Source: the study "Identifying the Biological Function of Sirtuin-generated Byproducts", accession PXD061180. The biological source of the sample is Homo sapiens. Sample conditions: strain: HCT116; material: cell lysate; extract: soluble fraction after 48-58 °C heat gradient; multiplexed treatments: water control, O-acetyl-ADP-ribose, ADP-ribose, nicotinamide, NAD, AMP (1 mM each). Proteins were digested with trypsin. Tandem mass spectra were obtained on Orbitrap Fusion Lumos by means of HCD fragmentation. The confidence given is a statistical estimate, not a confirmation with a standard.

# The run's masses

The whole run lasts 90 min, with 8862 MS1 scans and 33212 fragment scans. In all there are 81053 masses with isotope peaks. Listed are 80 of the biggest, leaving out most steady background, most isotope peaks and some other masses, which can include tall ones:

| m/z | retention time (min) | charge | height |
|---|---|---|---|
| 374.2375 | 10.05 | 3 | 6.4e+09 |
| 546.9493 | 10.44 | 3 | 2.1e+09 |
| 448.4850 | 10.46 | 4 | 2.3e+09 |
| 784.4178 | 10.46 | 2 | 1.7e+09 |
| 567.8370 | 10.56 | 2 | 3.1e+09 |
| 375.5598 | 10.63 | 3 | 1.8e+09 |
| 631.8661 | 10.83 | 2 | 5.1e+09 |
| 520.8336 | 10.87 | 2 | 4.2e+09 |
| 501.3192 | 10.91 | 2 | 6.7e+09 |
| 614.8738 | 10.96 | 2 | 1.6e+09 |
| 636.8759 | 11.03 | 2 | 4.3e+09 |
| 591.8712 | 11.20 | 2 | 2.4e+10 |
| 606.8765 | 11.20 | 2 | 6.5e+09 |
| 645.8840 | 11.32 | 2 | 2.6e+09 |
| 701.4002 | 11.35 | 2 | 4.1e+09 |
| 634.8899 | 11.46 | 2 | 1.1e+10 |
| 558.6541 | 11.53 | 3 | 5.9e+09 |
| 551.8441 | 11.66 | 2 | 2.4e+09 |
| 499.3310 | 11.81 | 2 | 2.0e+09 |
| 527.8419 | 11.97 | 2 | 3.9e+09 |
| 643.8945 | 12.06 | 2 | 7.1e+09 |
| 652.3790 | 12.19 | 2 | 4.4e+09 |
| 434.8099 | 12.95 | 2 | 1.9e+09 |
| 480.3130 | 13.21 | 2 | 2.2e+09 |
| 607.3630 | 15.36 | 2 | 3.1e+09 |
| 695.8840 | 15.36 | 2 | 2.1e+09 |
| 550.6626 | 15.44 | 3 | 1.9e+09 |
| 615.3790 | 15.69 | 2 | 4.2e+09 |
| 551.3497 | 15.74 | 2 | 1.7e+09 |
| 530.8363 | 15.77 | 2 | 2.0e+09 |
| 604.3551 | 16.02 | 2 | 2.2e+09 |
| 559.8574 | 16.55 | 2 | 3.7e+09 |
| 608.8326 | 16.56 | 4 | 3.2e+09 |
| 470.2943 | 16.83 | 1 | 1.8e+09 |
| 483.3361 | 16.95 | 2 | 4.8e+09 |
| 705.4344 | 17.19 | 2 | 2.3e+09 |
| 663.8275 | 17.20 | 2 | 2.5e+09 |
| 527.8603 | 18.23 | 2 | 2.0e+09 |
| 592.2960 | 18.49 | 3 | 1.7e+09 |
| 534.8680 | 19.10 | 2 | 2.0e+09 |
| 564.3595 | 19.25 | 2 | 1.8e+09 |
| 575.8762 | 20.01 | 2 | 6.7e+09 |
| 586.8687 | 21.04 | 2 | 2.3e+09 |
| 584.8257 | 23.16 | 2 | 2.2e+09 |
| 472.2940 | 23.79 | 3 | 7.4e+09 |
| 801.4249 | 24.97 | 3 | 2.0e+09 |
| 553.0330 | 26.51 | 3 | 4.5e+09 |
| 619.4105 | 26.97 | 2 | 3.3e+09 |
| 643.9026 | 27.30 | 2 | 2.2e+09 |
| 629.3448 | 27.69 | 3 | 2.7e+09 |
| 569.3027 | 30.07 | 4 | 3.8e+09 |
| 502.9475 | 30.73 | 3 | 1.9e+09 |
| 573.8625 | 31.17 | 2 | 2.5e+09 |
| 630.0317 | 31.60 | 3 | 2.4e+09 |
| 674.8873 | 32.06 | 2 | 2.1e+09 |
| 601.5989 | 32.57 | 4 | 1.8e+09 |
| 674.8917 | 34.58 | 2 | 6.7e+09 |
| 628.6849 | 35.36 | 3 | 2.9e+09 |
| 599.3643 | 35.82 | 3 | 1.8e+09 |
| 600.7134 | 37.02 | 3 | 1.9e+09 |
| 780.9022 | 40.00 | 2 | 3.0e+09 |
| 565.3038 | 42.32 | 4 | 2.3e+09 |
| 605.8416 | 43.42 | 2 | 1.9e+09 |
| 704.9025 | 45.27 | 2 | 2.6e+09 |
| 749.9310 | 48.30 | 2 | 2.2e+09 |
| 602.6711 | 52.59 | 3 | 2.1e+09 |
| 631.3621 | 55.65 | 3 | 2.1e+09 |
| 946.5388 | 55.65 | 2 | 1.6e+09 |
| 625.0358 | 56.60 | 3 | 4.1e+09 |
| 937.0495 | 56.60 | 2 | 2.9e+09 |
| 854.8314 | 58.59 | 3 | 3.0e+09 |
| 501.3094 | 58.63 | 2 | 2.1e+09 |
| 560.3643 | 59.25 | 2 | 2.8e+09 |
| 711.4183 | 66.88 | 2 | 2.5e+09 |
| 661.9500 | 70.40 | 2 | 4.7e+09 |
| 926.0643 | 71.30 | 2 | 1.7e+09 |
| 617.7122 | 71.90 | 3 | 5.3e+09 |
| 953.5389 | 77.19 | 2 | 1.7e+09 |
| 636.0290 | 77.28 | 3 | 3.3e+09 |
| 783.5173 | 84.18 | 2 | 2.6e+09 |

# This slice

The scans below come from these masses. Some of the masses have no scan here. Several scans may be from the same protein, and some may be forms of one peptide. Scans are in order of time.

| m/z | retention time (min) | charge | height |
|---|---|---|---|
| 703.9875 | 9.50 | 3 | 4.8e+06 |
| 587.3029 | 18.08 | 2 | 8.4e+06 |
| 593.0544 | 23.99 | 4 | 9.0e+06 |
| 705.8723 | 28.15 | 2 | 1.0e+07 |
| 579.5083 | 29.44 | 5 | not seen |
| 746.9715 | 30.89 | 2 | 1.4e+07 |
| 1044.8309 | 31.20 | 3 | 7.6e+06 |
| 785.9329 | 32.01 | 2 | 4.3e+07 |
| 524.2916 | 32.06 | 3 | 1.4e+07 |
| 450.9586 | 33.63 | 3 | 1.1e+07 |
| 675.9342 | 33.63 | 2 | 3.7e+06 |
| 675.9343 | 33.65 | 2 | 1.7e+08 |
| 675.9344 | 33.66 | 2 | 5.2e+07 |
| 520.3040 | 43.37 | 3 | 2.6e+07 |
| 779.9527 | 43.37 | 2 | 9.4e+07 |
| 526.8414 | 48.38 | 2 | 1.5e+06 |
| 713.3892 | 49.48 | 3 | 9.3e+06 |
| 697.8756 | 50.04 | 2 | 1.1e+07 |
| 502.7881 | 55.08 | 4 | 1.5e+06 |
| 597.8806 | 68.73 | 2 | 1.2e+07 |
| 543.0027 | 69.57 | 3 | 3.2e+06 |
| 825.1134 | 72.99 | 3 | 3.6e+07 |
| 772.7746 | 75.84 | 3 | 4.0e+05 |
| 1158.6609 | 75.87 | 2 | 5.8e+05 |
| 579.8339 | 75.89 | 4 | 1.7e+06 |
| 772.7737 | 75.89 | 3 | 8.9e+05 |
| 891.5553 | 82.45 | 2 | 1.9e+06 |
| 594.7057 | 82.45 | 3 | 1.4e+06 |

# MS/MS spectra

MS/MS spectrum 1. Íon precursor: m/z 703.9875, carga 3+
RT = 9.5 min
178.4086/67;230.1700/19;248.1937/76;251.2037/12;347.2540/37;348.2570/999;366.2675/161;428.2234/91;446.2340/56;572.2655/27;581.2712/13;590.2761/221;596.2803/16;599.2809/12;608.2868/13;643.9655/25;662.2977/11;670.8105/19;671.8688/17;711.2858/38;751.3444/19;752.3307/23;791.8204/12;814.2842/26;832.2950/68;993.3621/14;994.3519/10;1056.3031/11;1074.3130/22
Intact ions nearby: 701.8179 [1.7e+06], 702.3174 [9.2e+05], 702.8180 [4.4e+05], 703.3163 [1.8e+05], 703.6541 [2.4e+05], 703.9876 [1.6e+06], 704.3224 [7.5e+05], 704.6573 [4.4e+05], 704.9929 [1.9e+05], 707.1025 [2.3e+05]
Match: unknown

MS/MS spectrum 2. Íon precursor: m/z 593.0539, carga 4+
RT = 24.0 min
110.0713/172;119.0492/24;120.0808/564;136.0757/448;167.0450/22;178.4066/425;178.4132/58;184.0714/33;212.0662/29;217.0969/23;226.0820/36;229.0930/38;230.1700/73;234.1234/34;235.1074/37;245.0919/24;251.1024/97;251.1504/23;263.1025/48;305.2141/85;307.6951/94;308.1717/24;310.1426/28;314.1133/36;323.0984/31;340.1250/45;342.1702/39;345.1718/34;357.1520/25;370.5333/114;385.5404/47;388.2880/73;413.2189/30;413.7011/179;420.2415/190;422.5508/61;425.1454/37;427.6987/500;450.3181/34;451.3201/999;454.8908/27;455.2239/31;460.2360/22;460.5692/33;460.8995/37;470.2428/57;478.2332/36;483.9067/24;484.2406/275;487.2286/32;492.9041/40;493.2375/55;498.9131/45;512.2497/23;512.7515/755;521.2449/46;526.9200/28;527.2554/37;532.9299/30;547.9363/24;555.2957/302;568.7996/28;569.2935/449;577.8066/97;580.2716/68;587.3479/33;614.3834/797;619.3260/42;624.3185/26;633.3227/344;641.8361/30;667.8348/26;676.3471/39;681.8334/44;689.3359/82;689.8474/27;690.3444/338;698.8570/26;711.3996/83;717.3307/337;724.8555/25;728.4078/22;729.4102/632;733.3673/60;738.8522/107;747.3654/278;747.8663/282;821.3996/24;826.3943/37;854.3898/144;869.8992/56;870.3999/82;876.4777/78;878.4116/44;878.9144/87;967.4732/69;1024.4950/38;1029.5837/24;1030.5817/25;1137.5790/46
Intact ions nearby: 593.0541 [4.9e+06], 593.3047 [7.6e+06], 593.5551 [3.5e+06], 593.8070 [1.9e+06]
Match: [+304.2071]-DC[+57.0215]HHLGIQNNFDYK[+304.2071]
Estimated probability: 99%
Protein: Deoxynucleoside triphosphate triphosphohydrolase SAMHD1 (SAMHD1, Q9Y3Z3)
Matched peaks: 110.0713: imm(H) | 120.0808: imm(F) | 136.0757: imm(Y) | 229.0930: internal NN | 235.1074: internal FD-CO | 251.1504: internal HL | 263.1025: internal FD | 305.2141: intact tag | 307.6951: y2^2 | 308.1717: internal HLG | 342.1702: b6^3 | 357.1520: internal QNN | 420.2415: b1 | 422.5508: b8^3 | 427.6987: b4^2 | 451.3201: y1 | 460.5692: b9^3 | 460.8995: b9^3 13C | 484.2406: b5^2 | 512.7515: b6^2 | 569.2935: b7^2 | 580.2716: b2 | 614.3834: y2 | 624.3185: b8-H2O^2 | 633.3227: b8^2 | 681.8334: b9-NH3^2 | 689.3359: a3 | 690.3444: b9^2 | 711.3996: y3-H2O | 717.3307: b3 | 729.4102: y3 | 738.8522: b10-NH3^2 | 747.3654: b10^2 | 747.8663: b10^2 13C | 826.3943: a4 | 854.3898: b4 | 869.8992: b12-NH3^2 | 870.3999: b12-NH3^2 13C | 876.4777: y4 | 878.4116: b12^2 | 878.9144: b12^2 13C | 967.4732: b5 | 1024.4950: b6 | 1137.5790: b7

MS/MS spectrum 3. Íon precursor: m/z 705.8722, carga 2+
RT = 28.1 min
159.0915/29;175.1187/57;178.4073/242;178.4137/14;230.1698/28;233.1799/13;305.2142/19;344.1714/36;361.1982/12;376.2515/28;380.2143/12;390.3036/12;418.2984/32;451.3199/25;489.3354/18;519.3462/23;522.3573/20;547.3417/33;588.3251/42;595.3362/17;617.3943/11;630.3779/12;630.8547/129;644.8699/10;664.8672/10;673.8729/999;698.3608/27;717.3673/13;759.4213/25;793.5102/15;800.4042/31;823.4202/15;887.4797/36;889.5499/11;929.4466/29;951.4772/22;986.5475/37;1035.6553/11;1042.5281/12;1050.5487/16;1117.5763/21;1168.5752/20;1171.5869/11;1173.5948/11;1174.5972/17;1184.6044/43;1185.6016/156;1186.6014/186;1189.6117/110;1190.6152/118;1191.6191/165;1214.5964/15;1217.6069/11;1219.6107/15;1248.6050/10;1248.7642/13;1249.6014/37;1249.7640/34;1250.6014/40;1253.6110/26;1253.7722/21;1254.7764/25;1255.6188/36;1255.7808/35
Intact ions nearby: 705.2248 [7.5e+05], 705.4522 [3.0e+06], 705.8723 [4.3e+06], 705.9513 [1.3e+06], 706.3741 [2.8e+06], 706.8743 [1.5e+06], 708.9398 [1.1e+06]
Match: [+304.2071]-LEM[+15.9949]EQVWR
Estimated probability: 90%
Protein: Lysosomal alpha-mannosidase (MAN2B1, O00754)
Matched peaks: 159.0915: imm(W) | 175.1187: y1 | 305.2142: intact tag | 344.1714: y2-NH3 | 361.1982: y2 | 390.3036: a1 | 418.2984: b1 | 519.3462: a2 | 547.3417: b2 | 588.3251: y4 | 630.3779: b3-CH4SO | 673.8729: prec-CH4SO^2 | 717.3673: y5 | 759.4213: b4-CH4SO | 800.4042: y6-CH4SO | 823.4202: b4 | 887.4797: b5-CH4SO | 929.4466: y7-CH4SO | 951.4772: b5 | 986.5475: b6-CH4SO | 1050.5487: b6

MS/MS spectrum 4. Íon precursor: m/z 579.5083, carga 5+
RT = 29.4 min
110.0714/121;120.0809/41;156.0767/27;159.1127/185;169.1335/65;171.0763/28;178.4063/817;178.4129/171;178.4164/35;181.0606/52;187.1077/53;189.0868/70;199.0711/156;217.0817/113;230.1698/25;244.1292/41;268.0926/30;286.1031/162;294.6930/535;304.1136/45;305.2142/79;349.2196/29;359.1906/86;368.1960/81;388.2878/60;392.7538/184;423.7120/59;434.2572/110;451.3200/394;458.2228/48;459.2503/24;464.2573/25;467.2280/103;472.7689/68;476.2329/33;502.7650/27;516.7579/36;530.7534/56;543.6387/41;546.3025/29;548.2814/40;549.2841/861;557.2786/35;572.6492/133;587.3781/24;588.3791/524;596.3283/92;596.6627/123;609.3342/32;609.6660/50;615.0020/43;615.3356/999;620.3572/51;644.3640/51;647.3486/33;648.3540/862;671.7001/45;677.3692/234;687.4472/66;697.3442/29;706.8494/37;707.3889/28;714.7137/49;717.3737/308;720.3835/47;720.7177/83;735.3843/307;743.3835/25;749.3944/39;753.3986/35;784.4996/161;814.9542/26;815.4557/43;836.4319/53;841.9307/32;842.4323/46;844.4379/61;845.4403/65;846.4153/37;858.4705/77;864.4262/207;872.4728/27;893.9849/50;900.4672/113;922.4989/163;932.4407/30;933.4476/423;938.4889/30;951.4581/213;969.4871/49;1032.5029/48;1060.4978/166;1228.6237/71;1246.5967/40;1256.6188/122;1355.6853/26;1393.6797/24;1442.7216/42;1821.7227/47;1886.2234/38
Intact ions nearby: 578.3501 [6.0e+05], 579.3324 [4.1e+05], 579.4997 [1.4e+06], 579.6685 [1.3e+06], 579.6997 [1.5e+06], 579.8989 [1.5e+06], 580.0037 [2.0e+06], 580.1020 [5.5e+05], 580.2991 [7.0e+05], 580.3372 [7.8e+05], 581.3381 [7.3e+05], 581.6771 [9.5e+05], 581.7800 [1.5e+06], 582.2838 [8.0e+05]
Match: [+304.2071]-EDVSESVGASGQRPVFC[+57.0215]PVHK[+304.2071]
Estimated probability: 99%
Protein: E3 ubiquitin-protein ligase TRIM33 (TRIM33, Q9UPN9)
Matched peaks: 110.0714: imm(H) | 120.0809: imm(F) | 159.1127: internal VS-CO | 187.1077: internal VS | 189.0868: internal SE-CO | 199.0711: internal SE-H2O | 217.0817: internal SE | 244.1292: internal SVG | 286.1031: internal SES-H2O | 294.6930: y2^2 | 304.1136: internal SES | 305.2142: intact tag | 392.7538: y4^2 | 434.2572: b1 | 451.3200: y1 | 464.2573: y5-NH3^2 | 472.7689: y5^2 | 543.6387: y11^3 | 546.3025: y6^2 | 549.2841: b2 | 572.6492: y12^3 | 588.3791: y2 | 596.3283: y13^3 | 596.6627: y13^3 13C | 615.3356: y14^3 | 620.3572: a3 | 644.3640: y8^2 | 648.3540: b3 | 677.3692: y16^3 | 687.4472: y3 | 707.3889: a4 | 717.3737: b4-H2O | 720.3835: y17^3 | 720.7177: y17^3 13C | 735.3843: b4 | 749.3944: y18^3 | 784.4996: y4 | 814.9542: y11^2 | 815.4557: y11^2 13C | 836.4319: a5 | 846.4153: b5-H2O | 858.4705: y12^2 | 864.4262: b5 | 893.9849: y13^2 | 922.4989: y14^2 | 933.4476: b6-H2O | 951.4581: b6

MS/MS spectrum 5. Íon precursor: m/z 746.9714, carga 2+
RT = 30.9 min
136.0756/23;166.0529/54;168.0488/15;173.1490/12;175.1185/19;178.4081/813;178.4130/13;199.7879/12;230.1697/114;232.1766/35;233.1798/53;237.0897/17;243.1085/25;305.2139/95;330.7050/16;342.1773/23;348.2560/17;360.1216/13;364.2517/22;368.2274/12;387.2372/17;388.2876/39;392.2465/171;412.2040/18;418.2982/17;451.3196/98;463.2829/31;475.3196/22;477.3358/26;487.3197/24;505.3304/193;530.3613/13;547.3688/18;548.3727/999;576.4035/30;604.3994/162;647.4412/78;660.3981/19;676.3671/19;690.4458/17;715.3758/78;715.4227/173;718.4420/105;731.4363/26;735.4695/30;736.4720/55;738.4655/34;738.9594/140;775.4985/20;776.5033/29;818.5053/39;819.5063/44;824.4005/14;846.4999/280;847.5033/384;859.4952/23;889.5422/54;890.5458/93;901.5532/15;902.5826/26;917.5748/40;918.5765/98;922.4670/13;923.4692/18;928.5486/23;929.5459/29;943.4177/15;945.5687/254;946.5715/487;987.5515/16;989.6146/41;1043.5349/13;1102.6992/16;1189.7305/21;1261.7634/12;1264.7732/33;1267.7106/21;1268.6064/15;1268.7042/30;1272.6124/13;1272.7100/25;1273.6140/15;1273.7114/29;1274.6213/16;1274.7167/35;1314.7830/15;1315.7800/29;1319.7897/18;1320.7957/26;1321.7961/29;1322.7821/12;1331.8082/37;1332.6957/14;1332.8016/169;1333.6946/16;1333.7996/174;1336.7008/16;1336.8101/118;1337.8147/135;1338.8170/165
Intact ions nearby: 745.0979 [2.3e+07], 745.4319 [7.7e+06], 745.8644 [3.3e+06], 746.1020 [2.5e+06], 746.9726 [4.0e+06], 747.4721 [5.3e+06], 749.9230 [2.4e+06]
Match: [+304.2071]-SLVNQVPK[+304.2071]
Estimated probability: 99%
Protein: Eukaryotic translation initiation factor 3 subunit F (EIF3F, O00303)
Matched peaks: 305.2139: intact tag | 342.1773: internal VNQ | 364.2517: a1 | 392.2465: b1 | 451.3196: y1 | 477.3358: a2 | 487.3197: b2-H2O | 505.3304: b2 | 530.3613: y2-H2O | 548.3727: y2 | 576.4035: a3 | 604.3994: b3 | 647.4412: y3 | 690.4458: a4 | 718.4420: b4 | 775.4985: y4 | 818.5053: a5 | 846.4999: b5 | 889.5422: y5 | 917.5748: a6 | 928.5486: b6-NH3 | 945.5687: b6

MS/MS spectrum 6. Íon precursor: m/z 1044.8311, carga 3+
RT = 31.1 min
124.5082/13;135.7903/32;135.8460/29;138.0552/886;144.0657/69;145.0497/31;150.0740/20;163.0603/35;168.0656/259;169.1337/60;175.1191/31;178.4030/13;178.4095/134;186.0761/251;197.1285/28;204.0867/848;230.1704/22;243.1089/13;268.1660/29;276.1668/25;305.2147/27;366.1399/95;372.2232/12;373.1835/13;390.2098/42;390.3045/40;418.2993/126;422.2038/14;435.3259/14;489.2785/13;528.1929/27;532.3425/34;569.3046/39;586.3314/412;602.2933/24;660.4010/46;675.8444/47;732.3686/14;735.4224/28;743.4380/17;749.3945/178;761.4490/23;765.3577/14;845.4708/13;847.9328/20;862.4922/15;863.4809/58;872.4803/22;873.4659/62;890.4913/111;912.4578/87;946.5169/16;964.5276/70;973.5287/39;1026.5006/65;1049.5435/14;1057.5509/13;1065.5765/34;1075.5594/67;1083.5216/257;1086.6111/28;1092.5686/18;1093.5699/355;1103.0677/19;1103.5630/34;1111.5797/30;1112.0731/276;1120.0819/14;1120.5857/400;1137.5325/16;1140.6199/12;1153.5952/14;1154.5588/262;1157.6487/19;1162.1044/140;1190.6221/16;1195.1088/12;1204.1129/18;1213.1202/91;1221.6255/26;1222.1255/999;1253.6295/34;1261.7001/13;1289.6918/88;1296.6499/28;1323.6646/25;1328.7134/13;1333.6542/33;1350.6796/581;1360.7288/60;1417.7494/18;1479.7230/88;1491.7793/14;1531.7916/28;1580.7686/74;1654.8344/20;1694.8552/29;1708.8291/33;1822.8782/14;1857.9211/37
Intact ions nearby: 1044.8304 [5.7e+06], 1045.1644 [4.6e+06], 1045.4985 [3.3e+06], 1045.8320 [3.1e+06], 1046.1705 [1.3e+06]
Match: [+304.2071]-LN[+892.3172]QTEPVAGNYYPVNTR
Estimated probability: 90%
Protein: Lysosomal alpha-mannosidase (MAN2B1, O00754)
Matched peaks: 138.0552: HexNAc fragment oxonium | 144.0657: HexNAc fragment oxonium | 168.0656: HexNAc-2H2O oxonium | 169.1337: internal PV-CO | 175.1191: y1 | 186.0761: HexNAc-H2O oxonium | 197.1285: internal PV | 204.0867: HexNAc oxonium | 243.1089: internal NQ | 268.1660: internal PVA | 276.1668: y2 | 305.2147: intact tag | 366.1399: HexHexNAc oxonium | 373.1835: y3-NH3 | 390.2098: y3 | 390.3045: a1 | 418.2993: b1 | 489.2785: y4 | 528.1929: Hex2HexNAc oxonium | 532.3425: b2 | 569.3046: y5-NH3 | 586.3314: y5 | 602.2933: internal PVAGNY | 660.4010: b3 | 675.8444: y12^2 | 732.3686: y6-NH3 | 743.4380: b4-H2O | 749.3945: y6 | 761.4490: b4 | 862.4922: a5 | 872.4803: b5-H2O | 873.4659: b5-NH3 | 890.4913: b5 | 912.4578: y7 | 1026.5006: y8 | 1083.5216: y9 | 1086.6111: b7 | 1120.5857: Y0^2 | 1137.5325: y10-NH3 | 1140.6199: b8-NH3 | 1154.5588: y10 | 1157.6487: b8 | 1222.1255: Y1^2 | 1253.6295: y11 | 1323.6646: Y2^2 | 1328.7134: b10 | 1333.6542: y12-NH3 | 1350.6796: y12 | 1479.7230: y13 | 1491.7793: b11 | 1580.7686: y14 | 1654.8344: b12 | 1708.8291: y15 | 1822.8782: y16

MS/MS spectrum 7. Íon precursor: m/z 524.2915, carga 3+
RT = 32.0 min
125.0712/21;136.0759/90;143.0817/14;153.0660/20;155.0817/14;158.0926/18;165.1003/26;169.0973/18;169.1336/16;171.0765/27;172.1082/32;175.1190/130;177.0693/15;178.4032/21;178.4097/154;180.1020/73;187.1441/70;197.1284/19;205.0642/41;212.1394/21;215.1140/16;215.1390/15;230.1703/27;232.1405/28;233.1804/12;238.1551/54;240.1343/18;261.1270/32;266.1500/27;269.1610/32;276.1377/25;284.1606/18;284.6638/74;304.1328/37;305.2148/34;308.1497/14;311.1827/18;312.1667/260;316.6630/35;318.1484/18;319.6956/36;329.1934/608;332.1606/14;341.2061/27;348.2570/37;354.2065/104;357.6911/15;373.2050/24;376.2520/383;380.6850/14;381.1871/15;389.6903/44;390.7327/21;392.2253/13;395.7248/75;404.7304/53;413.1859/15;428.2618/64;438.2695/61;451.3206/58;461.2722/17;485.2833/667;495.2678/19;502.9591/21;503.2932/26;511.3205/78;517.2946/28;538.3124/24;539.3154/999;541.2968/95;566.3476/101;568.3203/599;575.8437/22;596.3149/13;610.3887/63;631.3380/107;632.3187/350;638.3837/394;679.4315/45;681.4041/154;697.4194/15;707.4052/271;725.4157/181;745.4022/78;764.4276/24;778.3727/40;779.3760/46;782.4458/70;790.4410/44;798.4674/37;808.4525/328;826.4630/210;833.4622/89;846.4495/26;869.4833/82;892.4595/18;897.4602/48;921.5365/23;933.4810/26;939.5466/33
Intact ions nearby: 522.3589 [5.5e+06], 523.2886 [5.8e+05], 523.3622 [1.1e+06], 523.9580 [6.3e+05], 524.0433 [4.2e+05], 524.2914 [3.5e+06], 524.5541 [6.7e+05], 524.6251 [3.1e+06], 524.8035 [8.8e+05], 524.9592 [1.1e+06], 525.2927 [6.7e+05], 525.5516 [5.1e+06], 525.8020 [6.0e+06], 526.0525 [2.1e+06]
Match: [+304.2071]-AYVSTLM[+15.9949]GVPGR
Estimated probability: 99%
Protein: Eukaryotic translation initiation factor 3 subunit F (EIF3F, O00303)
Matched peaks: 136.0759: imm(Y) | 155.0817: internal PG | 158.0926: y1-NH3 | 165.1003: y3^2 | 169.1336: internal VP-CO | 175.1190: y1 | 177.0693: internal M[+15.9949]G-CO | 187.1441: internal TL-CO | 197.1284: internal VP | 205.0642: internal M[+15.9949]G | 215.1140: y2-NH3 | 215.1390: internal TL | 232.1405: y2 | 261.1270: internal LM[+15.9949] | 284.6638: y6-CH4SO^2 | 304.1328: internal M[+15.9949]GV | 305.2148: intact tag | 308.1497: y6-NH3^2 | 311.1827: y3-H2O | 312.1667: y3-NH3 | 316.6630: y6^2 | 318.1484: internal LM[+15.9949]G | 329.1934: y3 | 341.2061: y7-CH4SO^2 | 348.2570: a1 | 373.2050: y7^2 | 376.2520: b1 | 428.2618: y4 | 485.2833: y5 | 502.9591: prec-CH4SO^3 | 503.2932: prec-CH4SO^3 13C | 511.3205: a2 | 539.3154: b2 | 568.3203: y6-CH4SO | 610.3887: a3 | 632.3187: y6 | 638.3837: b3 | 681.4041: y7-CH4SO | 697.4194: a4 | 707.4052: b4-H2O | 725.4157: b4 | 745.4022: y7 | 798.4674: a5 | 808.4525: b5-H2O | 826.4630: b5 | 846.4495: y8 | 869.4833: y9-CH4SO | 921.5365: b6-H2O | 933.4810: y9 | 939.5466: b6

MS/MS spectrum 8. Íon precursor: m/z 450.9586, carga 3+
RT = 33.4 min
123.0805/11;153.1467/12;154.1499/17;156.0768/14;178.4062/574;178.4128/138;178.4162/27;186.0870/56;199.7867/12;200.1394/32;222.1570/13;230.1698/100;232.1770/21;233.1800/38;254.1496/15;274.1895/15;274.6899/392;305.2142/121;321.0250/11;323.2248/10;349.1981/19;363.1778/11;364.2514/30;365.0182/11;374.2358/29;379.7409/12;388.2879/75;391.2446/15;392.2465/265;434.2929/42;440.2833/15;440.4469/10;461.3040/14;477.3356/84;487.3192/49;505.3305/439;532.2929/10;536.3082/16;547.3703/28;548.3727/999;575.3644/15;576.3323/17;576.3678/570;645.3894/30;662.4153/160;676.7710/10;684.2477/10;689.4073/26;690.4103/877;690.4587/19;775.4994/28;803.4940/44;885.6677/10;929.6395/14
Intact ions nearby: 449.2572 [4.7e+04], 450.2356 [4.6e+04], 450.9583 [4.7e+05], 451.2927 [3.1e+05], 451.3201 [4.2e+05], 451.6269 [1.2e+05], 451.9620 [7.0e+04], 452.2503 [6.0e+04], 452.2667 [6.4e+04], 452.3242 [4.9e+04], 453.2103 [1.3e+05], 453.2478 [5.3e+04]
Match: [+304.2071]-SLAINPK[+304.2071]
Estimated probability: 95%
Protein: Talin-2 (TLN2, Q9Y4G6)
Matched peaks: 274.6899: y2^2 | 305.2142: intact tag | 364.2514: a1 | 379.7409: y4-NH3^2 | 392.2465: b1 | 434.2929: y1-NH3 | 477.3356: a2 | 487.3192: b2-H2O | 505.3305: b2 | 548.3727: y2 | 576.3678: b3 | 645.3894: y3-NH3 | 662.4153: y3 | 775.4994: y4 | 803.4940: b5

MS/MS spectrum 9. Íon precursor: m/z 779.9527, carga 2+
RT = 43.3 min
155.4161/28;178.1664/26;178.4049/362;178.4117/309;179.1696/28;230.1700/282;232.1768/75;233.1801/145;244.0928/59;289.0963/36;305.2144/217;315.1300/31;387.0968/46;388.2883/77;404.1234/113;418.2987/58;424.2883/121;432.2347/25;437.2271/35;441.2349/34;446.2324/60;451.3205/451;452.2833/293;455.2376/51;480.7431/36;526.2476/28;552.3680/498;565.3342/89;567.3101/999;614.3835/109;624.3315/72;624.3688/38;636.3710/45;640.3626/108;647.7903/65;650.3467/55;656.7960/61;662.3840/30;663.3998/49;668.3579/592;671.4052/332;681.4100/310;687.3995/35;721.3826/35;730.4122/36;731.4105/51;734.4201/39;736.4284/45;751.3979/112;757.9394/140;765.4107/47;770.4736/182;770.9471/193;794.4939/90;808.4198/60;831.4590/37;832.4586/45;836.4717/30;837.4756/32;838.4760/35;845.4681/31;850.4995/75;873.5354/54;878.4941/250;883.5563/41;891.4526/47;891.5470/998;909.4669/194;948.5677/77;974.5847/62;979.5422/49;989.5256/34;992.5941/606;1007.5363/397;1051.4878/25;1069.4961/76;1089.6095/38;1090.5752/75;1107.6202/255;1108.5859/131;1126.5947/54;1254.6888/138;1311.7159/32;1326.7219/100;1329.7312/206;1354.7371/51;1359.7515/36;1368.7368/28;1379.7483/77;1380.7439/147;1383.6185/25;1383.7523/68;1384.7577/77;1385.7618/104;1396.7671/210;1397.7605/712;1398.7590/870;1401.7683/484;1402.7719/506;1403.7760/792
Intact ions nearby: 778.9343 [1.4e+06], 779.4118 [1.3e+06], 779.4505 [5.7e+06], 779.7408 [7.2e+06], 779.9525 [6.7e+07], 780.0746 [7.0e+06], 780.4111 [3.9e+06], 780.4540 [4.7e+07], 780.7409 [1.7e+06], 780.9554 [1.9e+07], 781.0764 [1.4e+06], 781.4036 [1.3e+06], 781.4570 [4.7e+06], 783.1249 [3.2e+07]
Match: [+304.2071]-FDTPLETK[+304.2071]
Estimated probability: 99%
Protein: Lysosomal alpha-mannosidase (MAN2B1, O00754)
Matched peaks: 305.2144: intact tag | 424.2883: a1 | 441.2349: internal TPLE | 451.3205: y1 | 452.2833: b1 | 552.3680: y2 | 567.3101: b2 | 640.3626: a3 | 650.3467: b3-H2O | 663.3998: y3-H2O | 668.3579: b3 | 681.4100: y3 | 765.4107: b4 | 770.9471: prec-H2O^2 | 794.4939: y4 | 850.4995: a5 | 873.5354: y5-H2O | 878.4941: b5 | 891.5470: y5 | 974.5847: y6-H2O | 979.5422: a6 | 989.5256: b6-H2O | 992.5941: y6 | 1007.5363: b6 | 1089.6095: y7-H2O | 1090.5752: b7-H2O | 1107.6202: y7 | 1108.5859: b7

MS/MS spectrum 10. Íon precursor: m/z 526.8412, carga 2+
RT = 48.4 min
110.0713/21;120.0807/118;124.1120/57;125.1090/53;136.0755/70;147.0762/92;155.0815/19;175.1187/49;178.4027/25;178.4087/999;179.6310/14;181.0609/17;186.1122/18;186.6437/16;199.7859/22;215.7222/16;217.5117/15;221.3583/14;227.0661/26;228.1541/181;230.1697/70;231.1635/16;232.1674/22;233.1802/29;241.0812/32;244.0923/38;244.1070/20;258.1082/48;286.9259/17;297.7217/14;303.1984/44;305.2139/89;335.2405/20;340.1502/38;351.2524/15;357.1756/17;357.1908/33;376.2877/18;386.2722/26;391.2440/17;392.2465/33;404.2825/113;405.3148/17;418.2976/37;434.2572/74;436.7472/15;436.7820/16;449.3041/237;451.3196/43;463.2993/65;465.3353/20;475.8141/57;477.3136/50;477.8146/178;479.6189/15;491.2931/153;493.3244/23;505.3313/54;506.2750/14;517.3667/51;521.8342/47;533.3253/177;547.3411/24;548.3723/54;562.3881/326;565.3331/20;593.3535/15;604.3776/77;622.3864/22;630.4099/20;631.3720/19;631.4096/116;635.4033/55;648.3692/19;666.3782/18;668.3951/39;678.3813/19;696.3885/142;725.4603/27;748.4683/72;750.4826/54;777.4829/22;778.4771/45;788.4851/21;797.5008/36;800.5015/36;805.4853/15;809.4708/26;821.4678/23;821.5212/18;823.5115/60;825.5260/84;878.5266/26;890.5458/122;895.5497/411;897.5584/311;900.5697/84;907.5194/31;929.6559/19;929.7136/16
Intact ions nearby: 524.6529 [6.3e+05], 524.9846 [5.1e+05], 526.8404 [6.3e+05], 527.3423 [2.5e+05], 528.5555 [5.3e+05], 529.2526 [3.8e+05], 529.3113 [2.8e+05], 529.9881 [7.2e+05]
Match: none found

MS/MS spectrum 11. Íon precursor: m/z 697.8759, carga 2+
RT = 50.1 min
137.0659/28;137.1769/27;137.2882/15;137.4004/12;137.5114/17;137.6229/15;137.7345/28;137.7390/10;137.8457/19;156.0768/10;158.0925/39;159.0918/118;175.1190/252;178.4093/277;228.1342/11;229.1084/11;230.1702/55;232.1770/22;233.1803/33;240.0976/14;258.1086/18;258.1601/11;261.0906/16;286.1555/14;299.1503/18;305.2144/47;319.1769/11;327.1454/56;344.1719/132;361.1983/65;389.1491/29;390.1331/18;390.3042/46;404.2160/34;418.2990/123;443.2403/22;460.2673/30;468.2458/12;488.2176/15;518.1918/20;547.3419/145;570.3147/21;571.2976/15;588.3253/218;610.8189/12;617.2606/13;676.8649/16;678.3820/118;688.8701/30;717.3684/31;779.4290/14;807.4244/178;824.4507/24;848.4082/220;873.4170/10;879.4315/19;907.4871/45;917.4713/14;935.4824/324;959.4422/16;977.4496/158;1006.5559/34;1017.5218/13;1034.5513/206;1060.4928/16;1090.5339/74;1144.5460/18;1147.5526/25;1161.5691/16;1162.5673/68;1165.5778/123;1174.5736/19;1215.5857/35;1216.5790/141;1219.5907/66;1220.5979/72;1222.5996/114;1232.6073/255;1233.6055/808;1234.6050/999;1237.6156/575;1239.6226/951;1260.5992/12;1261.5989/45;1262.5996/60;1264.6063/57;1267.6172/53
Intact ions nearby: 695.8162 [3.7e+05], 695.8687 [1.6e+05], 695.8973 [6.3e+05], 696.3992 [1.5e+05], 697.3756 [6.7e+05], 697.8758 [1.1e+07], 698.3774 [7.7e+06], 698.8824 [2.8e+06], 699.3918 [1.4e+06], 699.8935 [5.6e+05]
Relative to scan 3, the neutral mass is about 15.99 Da lighter. The peaks in common include scan 3's b1, b2, y1, y2, y4 and y5. Moved by the same mass: scan 3's b4 to 807.4244, b5 to 935.4824, b6 to 1034.5513.
Match: [+304.2071]-LEMEQVWR
Estimated probability: 99%
Protein: Lysosomal alpha-mannosidase (MAN2B1, O00754)
Matched peaks: 158.0925: y1-NH3 | 159.0918: imm(W) | 175.1190: y1 | 286.1555: y4-NH3^2 | 305.2144: intact tag | 344.1719: y2-NH3 | 361.1983: y2 | 389.1491: internal MEQ | 390.1331: internal EME | 390.3042: a1 | 418.2990: b1 | 443.2403: y3-NH3 | 460.2673: y3 | 488.2176: internal MEQV | 518.1918: internal EMEQ | 547.3419: b2 | 570.3147: y4-H2O | 571.2976: y4-NH3 | 588.3253: y4 | 678.3820: b3 | 688.8701: prec-H2O^2 | 717.3684: y5 | 779.4290: a4 | 807.4244: b4 | 848.4082: y6 | 907.4871: a5 | 917.4713: b5-H2O | 935.4824: b5 | 959.4422: y7-H2O | 977.4496: y7 | 1006.5559: a6 | 1017.5218: b6-NH3 | 1034.5513: b6

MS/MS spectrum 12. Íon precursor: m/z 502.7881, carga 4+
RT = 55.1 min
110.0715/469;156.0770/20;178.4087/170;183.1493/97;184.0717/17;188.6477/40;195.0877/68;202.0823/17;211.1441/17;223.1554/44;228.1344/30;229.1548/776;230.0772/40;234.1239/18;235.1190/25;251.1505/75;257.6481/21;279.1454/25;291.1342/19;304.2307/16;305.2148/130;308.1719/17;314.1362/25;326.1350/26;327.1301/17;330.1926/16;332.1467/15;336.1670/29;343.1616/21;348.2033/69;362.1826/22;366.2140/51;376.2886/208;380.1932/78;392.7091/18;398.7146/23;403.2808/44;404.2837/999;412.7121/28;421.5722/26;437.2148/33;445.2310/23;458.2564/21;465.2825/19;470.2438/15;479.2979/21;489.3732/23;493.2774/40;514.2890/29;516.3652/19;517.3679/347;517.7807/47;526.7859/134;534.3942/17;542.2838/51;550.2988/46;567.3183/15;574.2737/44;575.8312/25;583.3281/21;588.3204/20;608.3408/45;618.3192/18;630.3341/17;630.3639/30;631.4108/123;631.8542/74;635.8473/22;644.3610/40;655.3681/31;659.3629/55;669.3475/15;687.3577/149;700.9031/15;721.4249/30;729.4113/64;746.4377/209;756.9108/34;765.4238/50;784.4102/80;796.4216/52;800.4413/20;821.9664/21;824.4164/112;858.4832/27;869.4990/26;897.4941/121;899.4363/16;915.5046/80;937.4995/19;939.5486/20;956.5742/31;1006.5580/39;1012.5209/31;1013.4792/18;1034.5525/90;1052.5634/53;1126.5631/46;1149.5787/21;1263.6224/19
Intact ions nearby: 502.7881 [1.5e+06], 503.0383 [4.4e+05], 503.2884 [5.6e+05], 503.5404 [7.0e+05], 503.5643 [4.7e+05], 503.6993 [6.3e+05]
Match: [+304.2071]-VINDPIHGHIELHPL
Estimated probability: 99%
Protein: Deoxynucleoside triphosphate triphosphohydrolase SAMHD1 (SAMHD1, Q9Y3Z3)
Matched peaks: 110.0715: imm(H) | 195.0877: internal HG | 202.0823: internal ND-CO | 211.1441: y2-H2O | 223.1554: internal IH-CO | 228.1344: internal IN | 229.1548: y2 | 230.0772: internal ND | 235.1190: internal HP | 251.1505: internal IH | 305.2148: intact tag | 308.1719: internal IHG | 327.1301: internal NDP | 332.1467: internal HGH | 343.1616: internal IND | 348.2033: y3-H2O | 362.1826: internal HIE-H2O | 366.2140: y3 | 376.2886: a1 | 380.1932: internal HIE | 404.2837: b1 | 421.5722: y11^3 | 437.2148: internal GHIE | 445.2310: internal IHGH | 458.2564: y8^2 | 479.2979: y4 | 489.3732: a2 | 493.2774: internal HIEL | 517.3679: b2 | 517.7807: y9-H2O^2 | 526.7859: y9^2 | 542.2838: internal PIHGH | 567.3183: b8-NH3^2 | 575.8312: b8^2 | 583.3281: y10^2 | 608.3408: y5 | 631.4108: b3 | 631.8542: y11^2 | 635.8473: b9-NH3^2 | 644.3610: b9^2 | 655.3681: internal PIHGHI | 700.9031: b10^2 | 721.4249: y6 | 729.4113: b4-NH3 | 746.4377: b4 | 756.9108: b11-NH3^2 | 765.4238: b11^2 | 821.9664: b12^2 | 858.4832: y7 | 897.4941: y8-H2O | 915.5046: y8 | 939.5486: b6-NH3 | 956.5742: b6 | 1034.5525: y9-H2O | 1052.5634: y9

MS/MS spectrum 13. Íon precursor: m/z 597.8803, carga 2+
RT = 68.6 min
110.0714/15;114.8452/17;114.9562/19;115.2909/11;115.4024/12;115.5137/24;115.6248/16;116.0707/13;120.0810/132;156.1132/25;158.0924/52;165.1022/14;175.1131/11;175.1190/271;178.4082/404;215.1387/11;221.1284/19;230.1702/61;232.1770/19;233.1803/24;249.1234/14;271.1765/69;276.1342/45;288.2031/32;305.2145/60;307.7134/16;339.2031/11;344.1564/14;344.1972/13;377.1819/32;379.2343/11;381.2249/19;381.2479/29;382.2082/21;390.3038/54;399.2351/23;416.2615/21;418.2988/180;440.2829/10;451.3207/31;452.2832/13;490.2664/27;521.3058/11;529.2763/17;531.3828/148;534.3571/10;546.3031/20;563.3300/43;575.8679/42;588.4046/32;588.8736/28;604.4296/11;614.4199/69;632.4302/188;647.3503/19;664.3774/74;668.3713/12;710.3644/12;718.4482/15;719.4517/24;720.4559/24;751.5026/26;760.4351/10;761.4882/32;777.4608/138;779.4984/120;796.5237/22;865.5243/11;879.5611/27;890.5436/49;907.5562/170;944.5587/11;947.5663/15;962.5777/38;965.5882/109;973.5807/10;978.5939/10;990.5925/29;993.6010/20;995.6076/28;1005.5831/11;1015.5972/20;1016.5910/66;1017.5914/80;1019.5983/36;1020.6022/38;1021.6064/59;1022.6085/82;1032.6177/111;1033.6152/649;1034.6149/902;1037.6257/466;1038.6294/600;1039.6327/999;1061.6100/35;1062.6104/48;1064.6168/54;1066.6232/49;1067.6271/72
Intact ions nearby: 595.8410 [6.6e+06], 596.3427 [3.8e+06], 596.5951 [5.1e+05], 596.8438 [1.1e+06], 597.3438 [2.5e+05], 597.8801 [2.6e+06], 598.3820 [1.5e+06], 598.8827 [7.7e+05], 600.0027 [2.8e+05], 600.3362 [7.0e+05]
Match: [+304.2071]-LITFQLR
Estimated probability: 99%
Protein: E3 ubiquitin-protein ligase TRIM33 (TRIM33, Q9UPN9)
Matched peaks: 120.0810: imm(F) | 158.0924: y1-NH3 | 175.1190: y1 | 271.1765: y2-NH3 | 288.2031: y2 | 305.2145: intact tag | 377.1819: internal TFQ | 390.3038: a1 | 399.2351: y3-NH3 | 416.2615: y3 | 418.2988: b1 | 490.2664: internal ITFQ | 531.3828: b2 | 546.3031: y4-NH3 | 563.3300: y4 | 588.8736: prec-H2O^2 | 604.4296: a3 | 614.4199: b3-H2O | 632.4302: b3 | 647.3503: y5-NH3 | 664.3774: y5 | 751.5026: a4 | 760.4351: y6-NH3 | 761.4882: b4-H2O | 777.4608: y6 | 779.4984: b4 | 879.5611: a5 | 907.5562: b5

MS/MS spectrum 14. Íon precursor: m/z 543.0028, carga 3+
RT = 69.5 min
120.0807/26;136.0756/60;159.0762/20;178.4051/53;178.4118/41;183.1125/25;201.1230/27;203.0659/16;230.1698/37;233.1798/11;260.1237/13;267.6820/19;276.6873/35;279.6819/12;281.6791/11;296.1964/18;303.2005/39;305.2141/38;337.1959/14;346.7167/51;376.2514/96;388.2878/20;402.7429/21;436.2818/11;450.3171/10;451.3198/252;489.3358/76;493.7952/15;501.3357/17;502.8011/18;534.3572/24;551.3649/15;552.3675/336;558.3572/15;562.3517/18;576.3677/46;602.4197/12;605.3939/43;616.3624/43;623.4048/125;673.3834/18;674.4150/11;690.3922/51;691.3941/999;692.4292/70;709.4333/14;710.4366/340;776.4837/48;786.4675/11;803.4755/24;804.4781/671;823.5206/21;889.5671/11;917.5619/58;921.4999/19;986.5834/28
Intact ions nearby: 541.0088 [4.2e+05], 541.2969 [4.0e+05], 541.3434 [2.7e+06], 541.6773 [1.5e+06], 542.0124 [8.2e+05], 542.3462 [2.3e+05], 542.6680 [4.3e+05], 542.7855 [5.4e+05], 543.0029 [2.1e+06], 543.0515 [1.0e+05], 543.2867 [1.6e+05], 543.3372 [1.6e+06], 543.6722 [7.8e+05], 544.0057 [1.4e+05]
Match: [+304.2071]-ALSDLISATK[+304.2071]
Estimated probability: 99%
Protein: Talin-2 (TLN2, Q9Y4G6)
Matched peaks: 159.0762: internal SA | 183.1125: internal LS-H2O | 201.1230: internal LS | 203.0659: internal SD | 260.1237: internal SAT | 267.6820: y2-H2O^2 | 276.6873: y2^2 | 303.2005: y3-H2O^2 | 305.2141: intact tag | 346.7167: y4-H2O^2 | 376.2514: b1 | 451.3198: y1 | 489.3358: b2 | 534.3572: y2-H2O | 552.3675: y2 | 558.3572: b3-H2O | 576.3677: b3 | 605.3939: y3-H2O | 623.4048: y3 | 673.3834: b4-H2O | 691.3941: b4 | 692.4292: y4-H2O | 710.4366: y4 | 776.4837: a5 | 786.4675: b5-H2O | 804.4781: b5 | 823.5206: y5 | 889.5671: a6 | 917.5619: b6 | 986.5834: b7-H2O

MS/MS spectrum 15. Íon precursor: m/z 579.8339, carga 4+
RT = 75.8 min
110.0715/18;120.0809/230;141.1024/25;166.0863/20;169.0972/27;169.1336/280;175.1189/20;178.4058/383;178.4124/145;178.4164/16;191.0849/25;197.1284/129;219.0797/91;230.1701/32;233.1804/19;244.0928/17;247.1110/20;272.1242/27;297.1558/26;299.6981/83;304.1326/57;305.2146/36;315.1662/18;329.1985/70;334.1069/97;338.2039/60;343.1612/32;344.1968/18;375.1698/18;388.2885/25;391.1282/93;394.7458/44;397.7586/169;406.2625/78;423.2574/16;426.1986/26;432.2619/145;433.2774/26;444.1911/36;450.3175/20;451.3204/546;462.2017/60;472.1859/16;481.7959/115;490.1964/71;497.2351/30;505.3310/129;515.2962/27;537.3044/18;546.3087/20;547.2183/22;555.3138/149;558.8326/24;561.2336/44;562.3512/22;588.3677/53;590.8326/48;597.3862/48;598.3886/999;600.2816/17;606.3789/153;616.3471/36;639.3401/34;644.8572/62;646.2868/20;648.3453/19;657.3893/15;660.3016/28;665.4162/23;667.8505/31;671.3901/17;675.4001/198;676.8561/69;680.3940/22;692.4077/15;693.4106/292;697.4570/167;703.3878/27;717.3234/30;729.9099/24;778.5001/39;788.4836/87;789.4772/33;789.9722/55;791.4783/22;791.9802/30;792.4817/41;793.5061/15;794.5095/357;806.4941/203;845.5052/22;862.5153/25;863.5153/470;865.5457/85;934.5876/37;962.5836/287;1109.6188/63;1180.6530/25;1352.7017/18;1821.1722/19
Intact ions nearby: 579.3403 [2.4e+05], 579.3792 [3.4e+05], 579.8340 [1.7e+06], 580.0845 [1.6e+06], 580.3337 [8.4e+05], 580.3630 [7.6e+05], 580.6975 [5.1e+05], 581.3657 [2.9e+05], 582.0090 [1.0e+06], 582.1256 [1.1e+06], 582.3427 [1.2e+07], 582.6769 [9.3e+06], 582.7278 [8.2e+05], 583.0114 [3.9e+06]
Match: [+304.2071]-TVTSLGVM[+15.9949]ADGVAPVFK[+304.2071]
Estimated probability: 99%
Protein: WW domain-binding protein 4 (WBP4, O75554)
Matched peaks: 120.0809: imm(F) | 141.1024: internal AP-CO | 169.0972: internal AP | 169.1336: internal PV-CO | 191.0849: internal M[+15.9949]A-CO | 197.1284: internal PV | 219.0797: internal M[+15.9949]A | 244.0928: internal ADG | 247.1110: internal VM[+15.9949] | 272.1242: internal DGV | 299.6981: y2^2 | 304.1326: internal GVM[+15.9949] | 305.2146: intact tag | 334.1069: internal M[+15.9949]AD | 343.1612: internal ADGV | 344.1968: internal PVF | 375.1698: internal GVM[+15.9949]A | 391.1282: internal M[+15.9949]ADG | 397.7586: y4^2 | 406.2625: b1 | 433.2774: y5^2 | 451.3204: y1 | 505.3310: b2 | 588.3677: b3-H2O | 598.3886: y2 | 606.3789: b3 | 665.4162: a4 | 675.4001: b4-H2O | 693.4106: b4 | 697.4570: y3 | 778.5001: a5 | 788.4836: b5-H2O | 794.5095: y4 | 806.4941: b5 | 845.5052: b6-H2O | 863.5153: b6 | 865.5457: y5 | 934.5876: a7 | 962.5836: b7 | 1109.6188: b8 | 1180.6530: b9 | 1352.7017: b11

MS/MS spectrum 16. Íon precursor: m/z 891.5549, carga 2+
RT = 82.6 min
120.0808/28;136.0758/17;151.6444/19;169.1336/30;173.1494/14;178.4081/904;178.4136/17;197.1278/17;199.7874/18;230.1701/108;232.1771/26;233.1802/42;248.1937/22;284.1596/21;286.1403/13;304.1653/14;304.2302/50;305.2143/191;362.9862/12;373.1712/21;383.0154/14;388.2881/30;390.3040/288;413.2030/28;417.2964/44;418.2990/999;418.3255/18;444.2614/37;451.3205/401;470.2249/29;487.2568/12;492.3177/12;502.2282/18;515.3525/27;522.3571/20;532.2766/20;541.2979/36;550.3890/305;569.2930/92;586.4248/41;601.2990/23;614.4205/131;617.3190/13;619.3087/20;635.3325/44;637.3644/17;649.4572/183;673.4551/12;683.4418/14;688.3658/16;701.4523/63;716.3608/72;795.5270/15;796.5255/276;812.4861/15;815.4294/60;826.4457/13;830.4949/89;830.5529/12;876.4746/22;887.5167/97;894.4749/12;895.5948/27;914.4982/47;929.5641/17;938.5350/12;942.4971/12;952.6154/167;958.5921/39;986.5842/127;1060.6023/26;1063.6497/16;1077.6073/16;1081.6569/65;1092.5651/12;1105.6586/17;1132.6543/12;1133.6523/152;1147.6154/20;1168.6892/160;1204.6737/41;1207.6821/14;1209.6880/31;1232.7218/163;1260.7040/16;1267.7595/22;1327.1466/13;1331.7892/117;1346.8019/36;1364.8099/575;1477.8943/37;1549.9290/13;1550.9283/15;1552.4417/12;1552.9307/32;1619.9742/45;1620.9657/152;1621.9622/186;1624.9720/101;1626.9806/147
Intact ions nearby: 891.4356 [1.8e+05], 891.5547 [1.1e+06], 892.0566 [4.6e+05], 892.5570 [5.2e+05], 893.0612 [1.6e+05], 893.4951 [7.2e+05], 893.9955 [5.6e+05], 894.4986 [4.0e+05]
Match: [+304.2071]-LPVSEGVFVVK[+304.2071]
Estimated probability: 99%
Protein: Lysosomal alpha-mannosidase (MAN2B1, O00754)
Matched peaks: 120.0808: imm(F) | 169.1336: internal PV-CO | 197.1278: internal PV | 284.1596: internal PVS | 286.1403: internal EGV | 304.1653: internal GVF | 305.2143: intact tag | 373.1712: internal VSEG | 390.3040: a1 | 413.2030: internal PVSE | 418.2990: b1 | 451.3205: y1 | 470.2249: internal PVSEG | 515.3525: b2 | 550.3890: y2 | 569.2930: internal PVSEGV | 586.4248: a3 | 614.4205: b3 | 649.4572: y3 | 673.4551: a4 | 683.4418: b4-H2O | 701.4523: b4 | 796.5255: y4 | 812.4861: b5-H2O | 830.4949: b5 | 887.5167: b6 | 895.5948: y5 | 952.6154: y6 | 958.5921: a7 | 986.5842: b7 | 1063.6497: y7-H2O | 1081.6569: y7 | 1105.6586: a8 | 1133.6523: b8 | 1168.6892: y8 | 1232.7218: b9 | 1267.7595: y9 | 1331.7892: b10 | 1346.8019: y10-H2O | 1364.8099: y10

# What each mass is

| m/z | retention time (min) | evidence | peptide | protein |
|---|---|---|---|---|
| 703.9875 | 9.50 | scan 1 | unlabelled | - |
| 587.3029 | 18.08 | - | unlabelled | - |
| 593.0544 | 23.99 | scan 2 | [+304.2071]-DC[+57.0215]HHLGIQNNFDYK[+304.2071] | SAMHD1 |
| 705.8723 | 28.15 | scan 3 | [+304.2071]-LEM[+15.9949]EQVWR | MAN2B1 |
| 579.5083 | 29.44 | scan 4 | [+304.2071]-EDVSESVGASGQRPVFC[+57.0215]PVHK[+304.2071] | TRIM33 |
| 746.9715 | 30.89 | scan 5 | [+304.2071]-SLVNQVPK[+304.2071] | EIF3F |
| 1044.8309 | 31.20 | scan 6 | [+304.2071]-LN[+892.3172]QTEPVAGNYYPVNTR | MAN2B1 |
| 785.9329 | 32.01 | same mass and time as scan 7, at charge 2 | [+304.2071]-AYVSTLM[+15.9949]GVPGR | EIF3F |
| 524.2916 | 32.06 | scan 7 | [+304.2071]-AYVSTLM[+15.9949]GVPGR | EIF3F |
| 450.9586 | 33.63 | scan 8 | [+304.2071]-SLAINPK[+304.2071] | TLN2 |
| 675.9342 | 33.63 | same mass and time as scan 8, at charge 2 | [+304.2071]-SLAINPK[+304.2071] | TLN2 |
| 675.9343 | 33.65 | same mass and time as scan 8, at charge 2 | [+304.2071]-SLAINPK[+304.2071] | TLN2 |
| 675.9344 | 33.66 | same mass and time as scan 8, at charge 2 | [+304.2071]-SLAINPK[+304.2071] | TLN2 |
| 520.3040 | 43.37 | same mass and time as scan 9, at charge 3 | [+304.2071]-FDTPLETK[+304.2071] | MAN2B1 |
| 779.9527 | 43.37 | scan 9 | [+304.2071]-FDTPLETK[+304.2071] | MAN2B1 |
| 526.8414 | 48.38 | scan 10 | unlabelled | - |
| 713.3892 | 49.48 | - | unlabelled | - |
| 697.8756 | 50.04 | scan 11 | [+304.2071]-LEMEQVWR | MAN2B1 |
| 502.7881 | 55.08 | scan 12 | [+304.2071]-VINDPIHGHIELHPL | SAMHD1 |
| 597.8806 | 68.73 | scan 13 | [+304.2071]-LITFQLR | TRIM33 |
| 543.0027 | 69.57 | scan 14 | [+304.2071]-ALSDLISATK[+304.2071] | TLN2 |
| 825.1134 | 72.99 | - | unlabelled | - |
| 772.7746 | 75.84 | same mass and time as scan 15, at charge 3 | [+304.2071]-TVTSLGVM[+15.9949]ADGVAPVFK[+304.2071] | WBP4 |
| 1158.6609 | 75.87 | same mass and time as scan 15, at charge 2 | [+304.2071]-TVTSLGVM[+15.9949]ADGVAPVFK[+304.2071] | WBP4 |
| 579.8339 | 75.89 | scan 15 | [+304.2071]-TVTSLGVM[+15.9949]ADGVAPVFK[+304.2071] | WBP4 |
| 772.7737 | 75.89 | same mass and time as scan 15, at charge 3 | [+304.2071]-TVTSLGVM[+15.9949]ADGVAPVFK[+304.2071] | WBP4 |
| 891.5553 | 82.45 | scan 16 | [+304.2071]-LPVSEGVFVVK[+304.2071] | MAN2B1 |
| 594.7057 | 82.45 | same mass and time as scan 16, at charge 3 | [+304.2071]-LPVSEGVFVVK[+304.2071] | MAN2B1 |

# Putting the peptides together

- Scans 2 and 12: 2 peptides of Deoxynucleoside triphosphate triphosphohydrolase SAMHD1 (SAMHD1, Q9Y3Z3). These scans cover residues 117-131 and 319-332 of its 626 residues.
- Scans 3, 6, 9, 11 and 16: 4 peptides of Lysosomal alpha-mannosidase (MAN2B1, O00754). These scans cover residues 233-240, 528-538, 733-740 and 765-781 of its 1011 residues.
- Scans 4 and 13: 2 peptides of E3 ubiquitin-protein ligase TRIM33 (TRIM33, Q9UPN9). These scans cover residues 260-280 and 434-440 of its 1127 residues.
- Scans 5 and 7: 2 peptides of Eukaryotic translation initiation factor 3 subunit F (EIF3F, O00303). These scans cover residues 215-226 and 310-317 of its 357 residues.
- Scans 8 and 14: 2 peptides of Talin-2 (TLN2, Q9Y4G6). These scans cover residues 1621-1627 and 2091-2100 of its 2542 residues.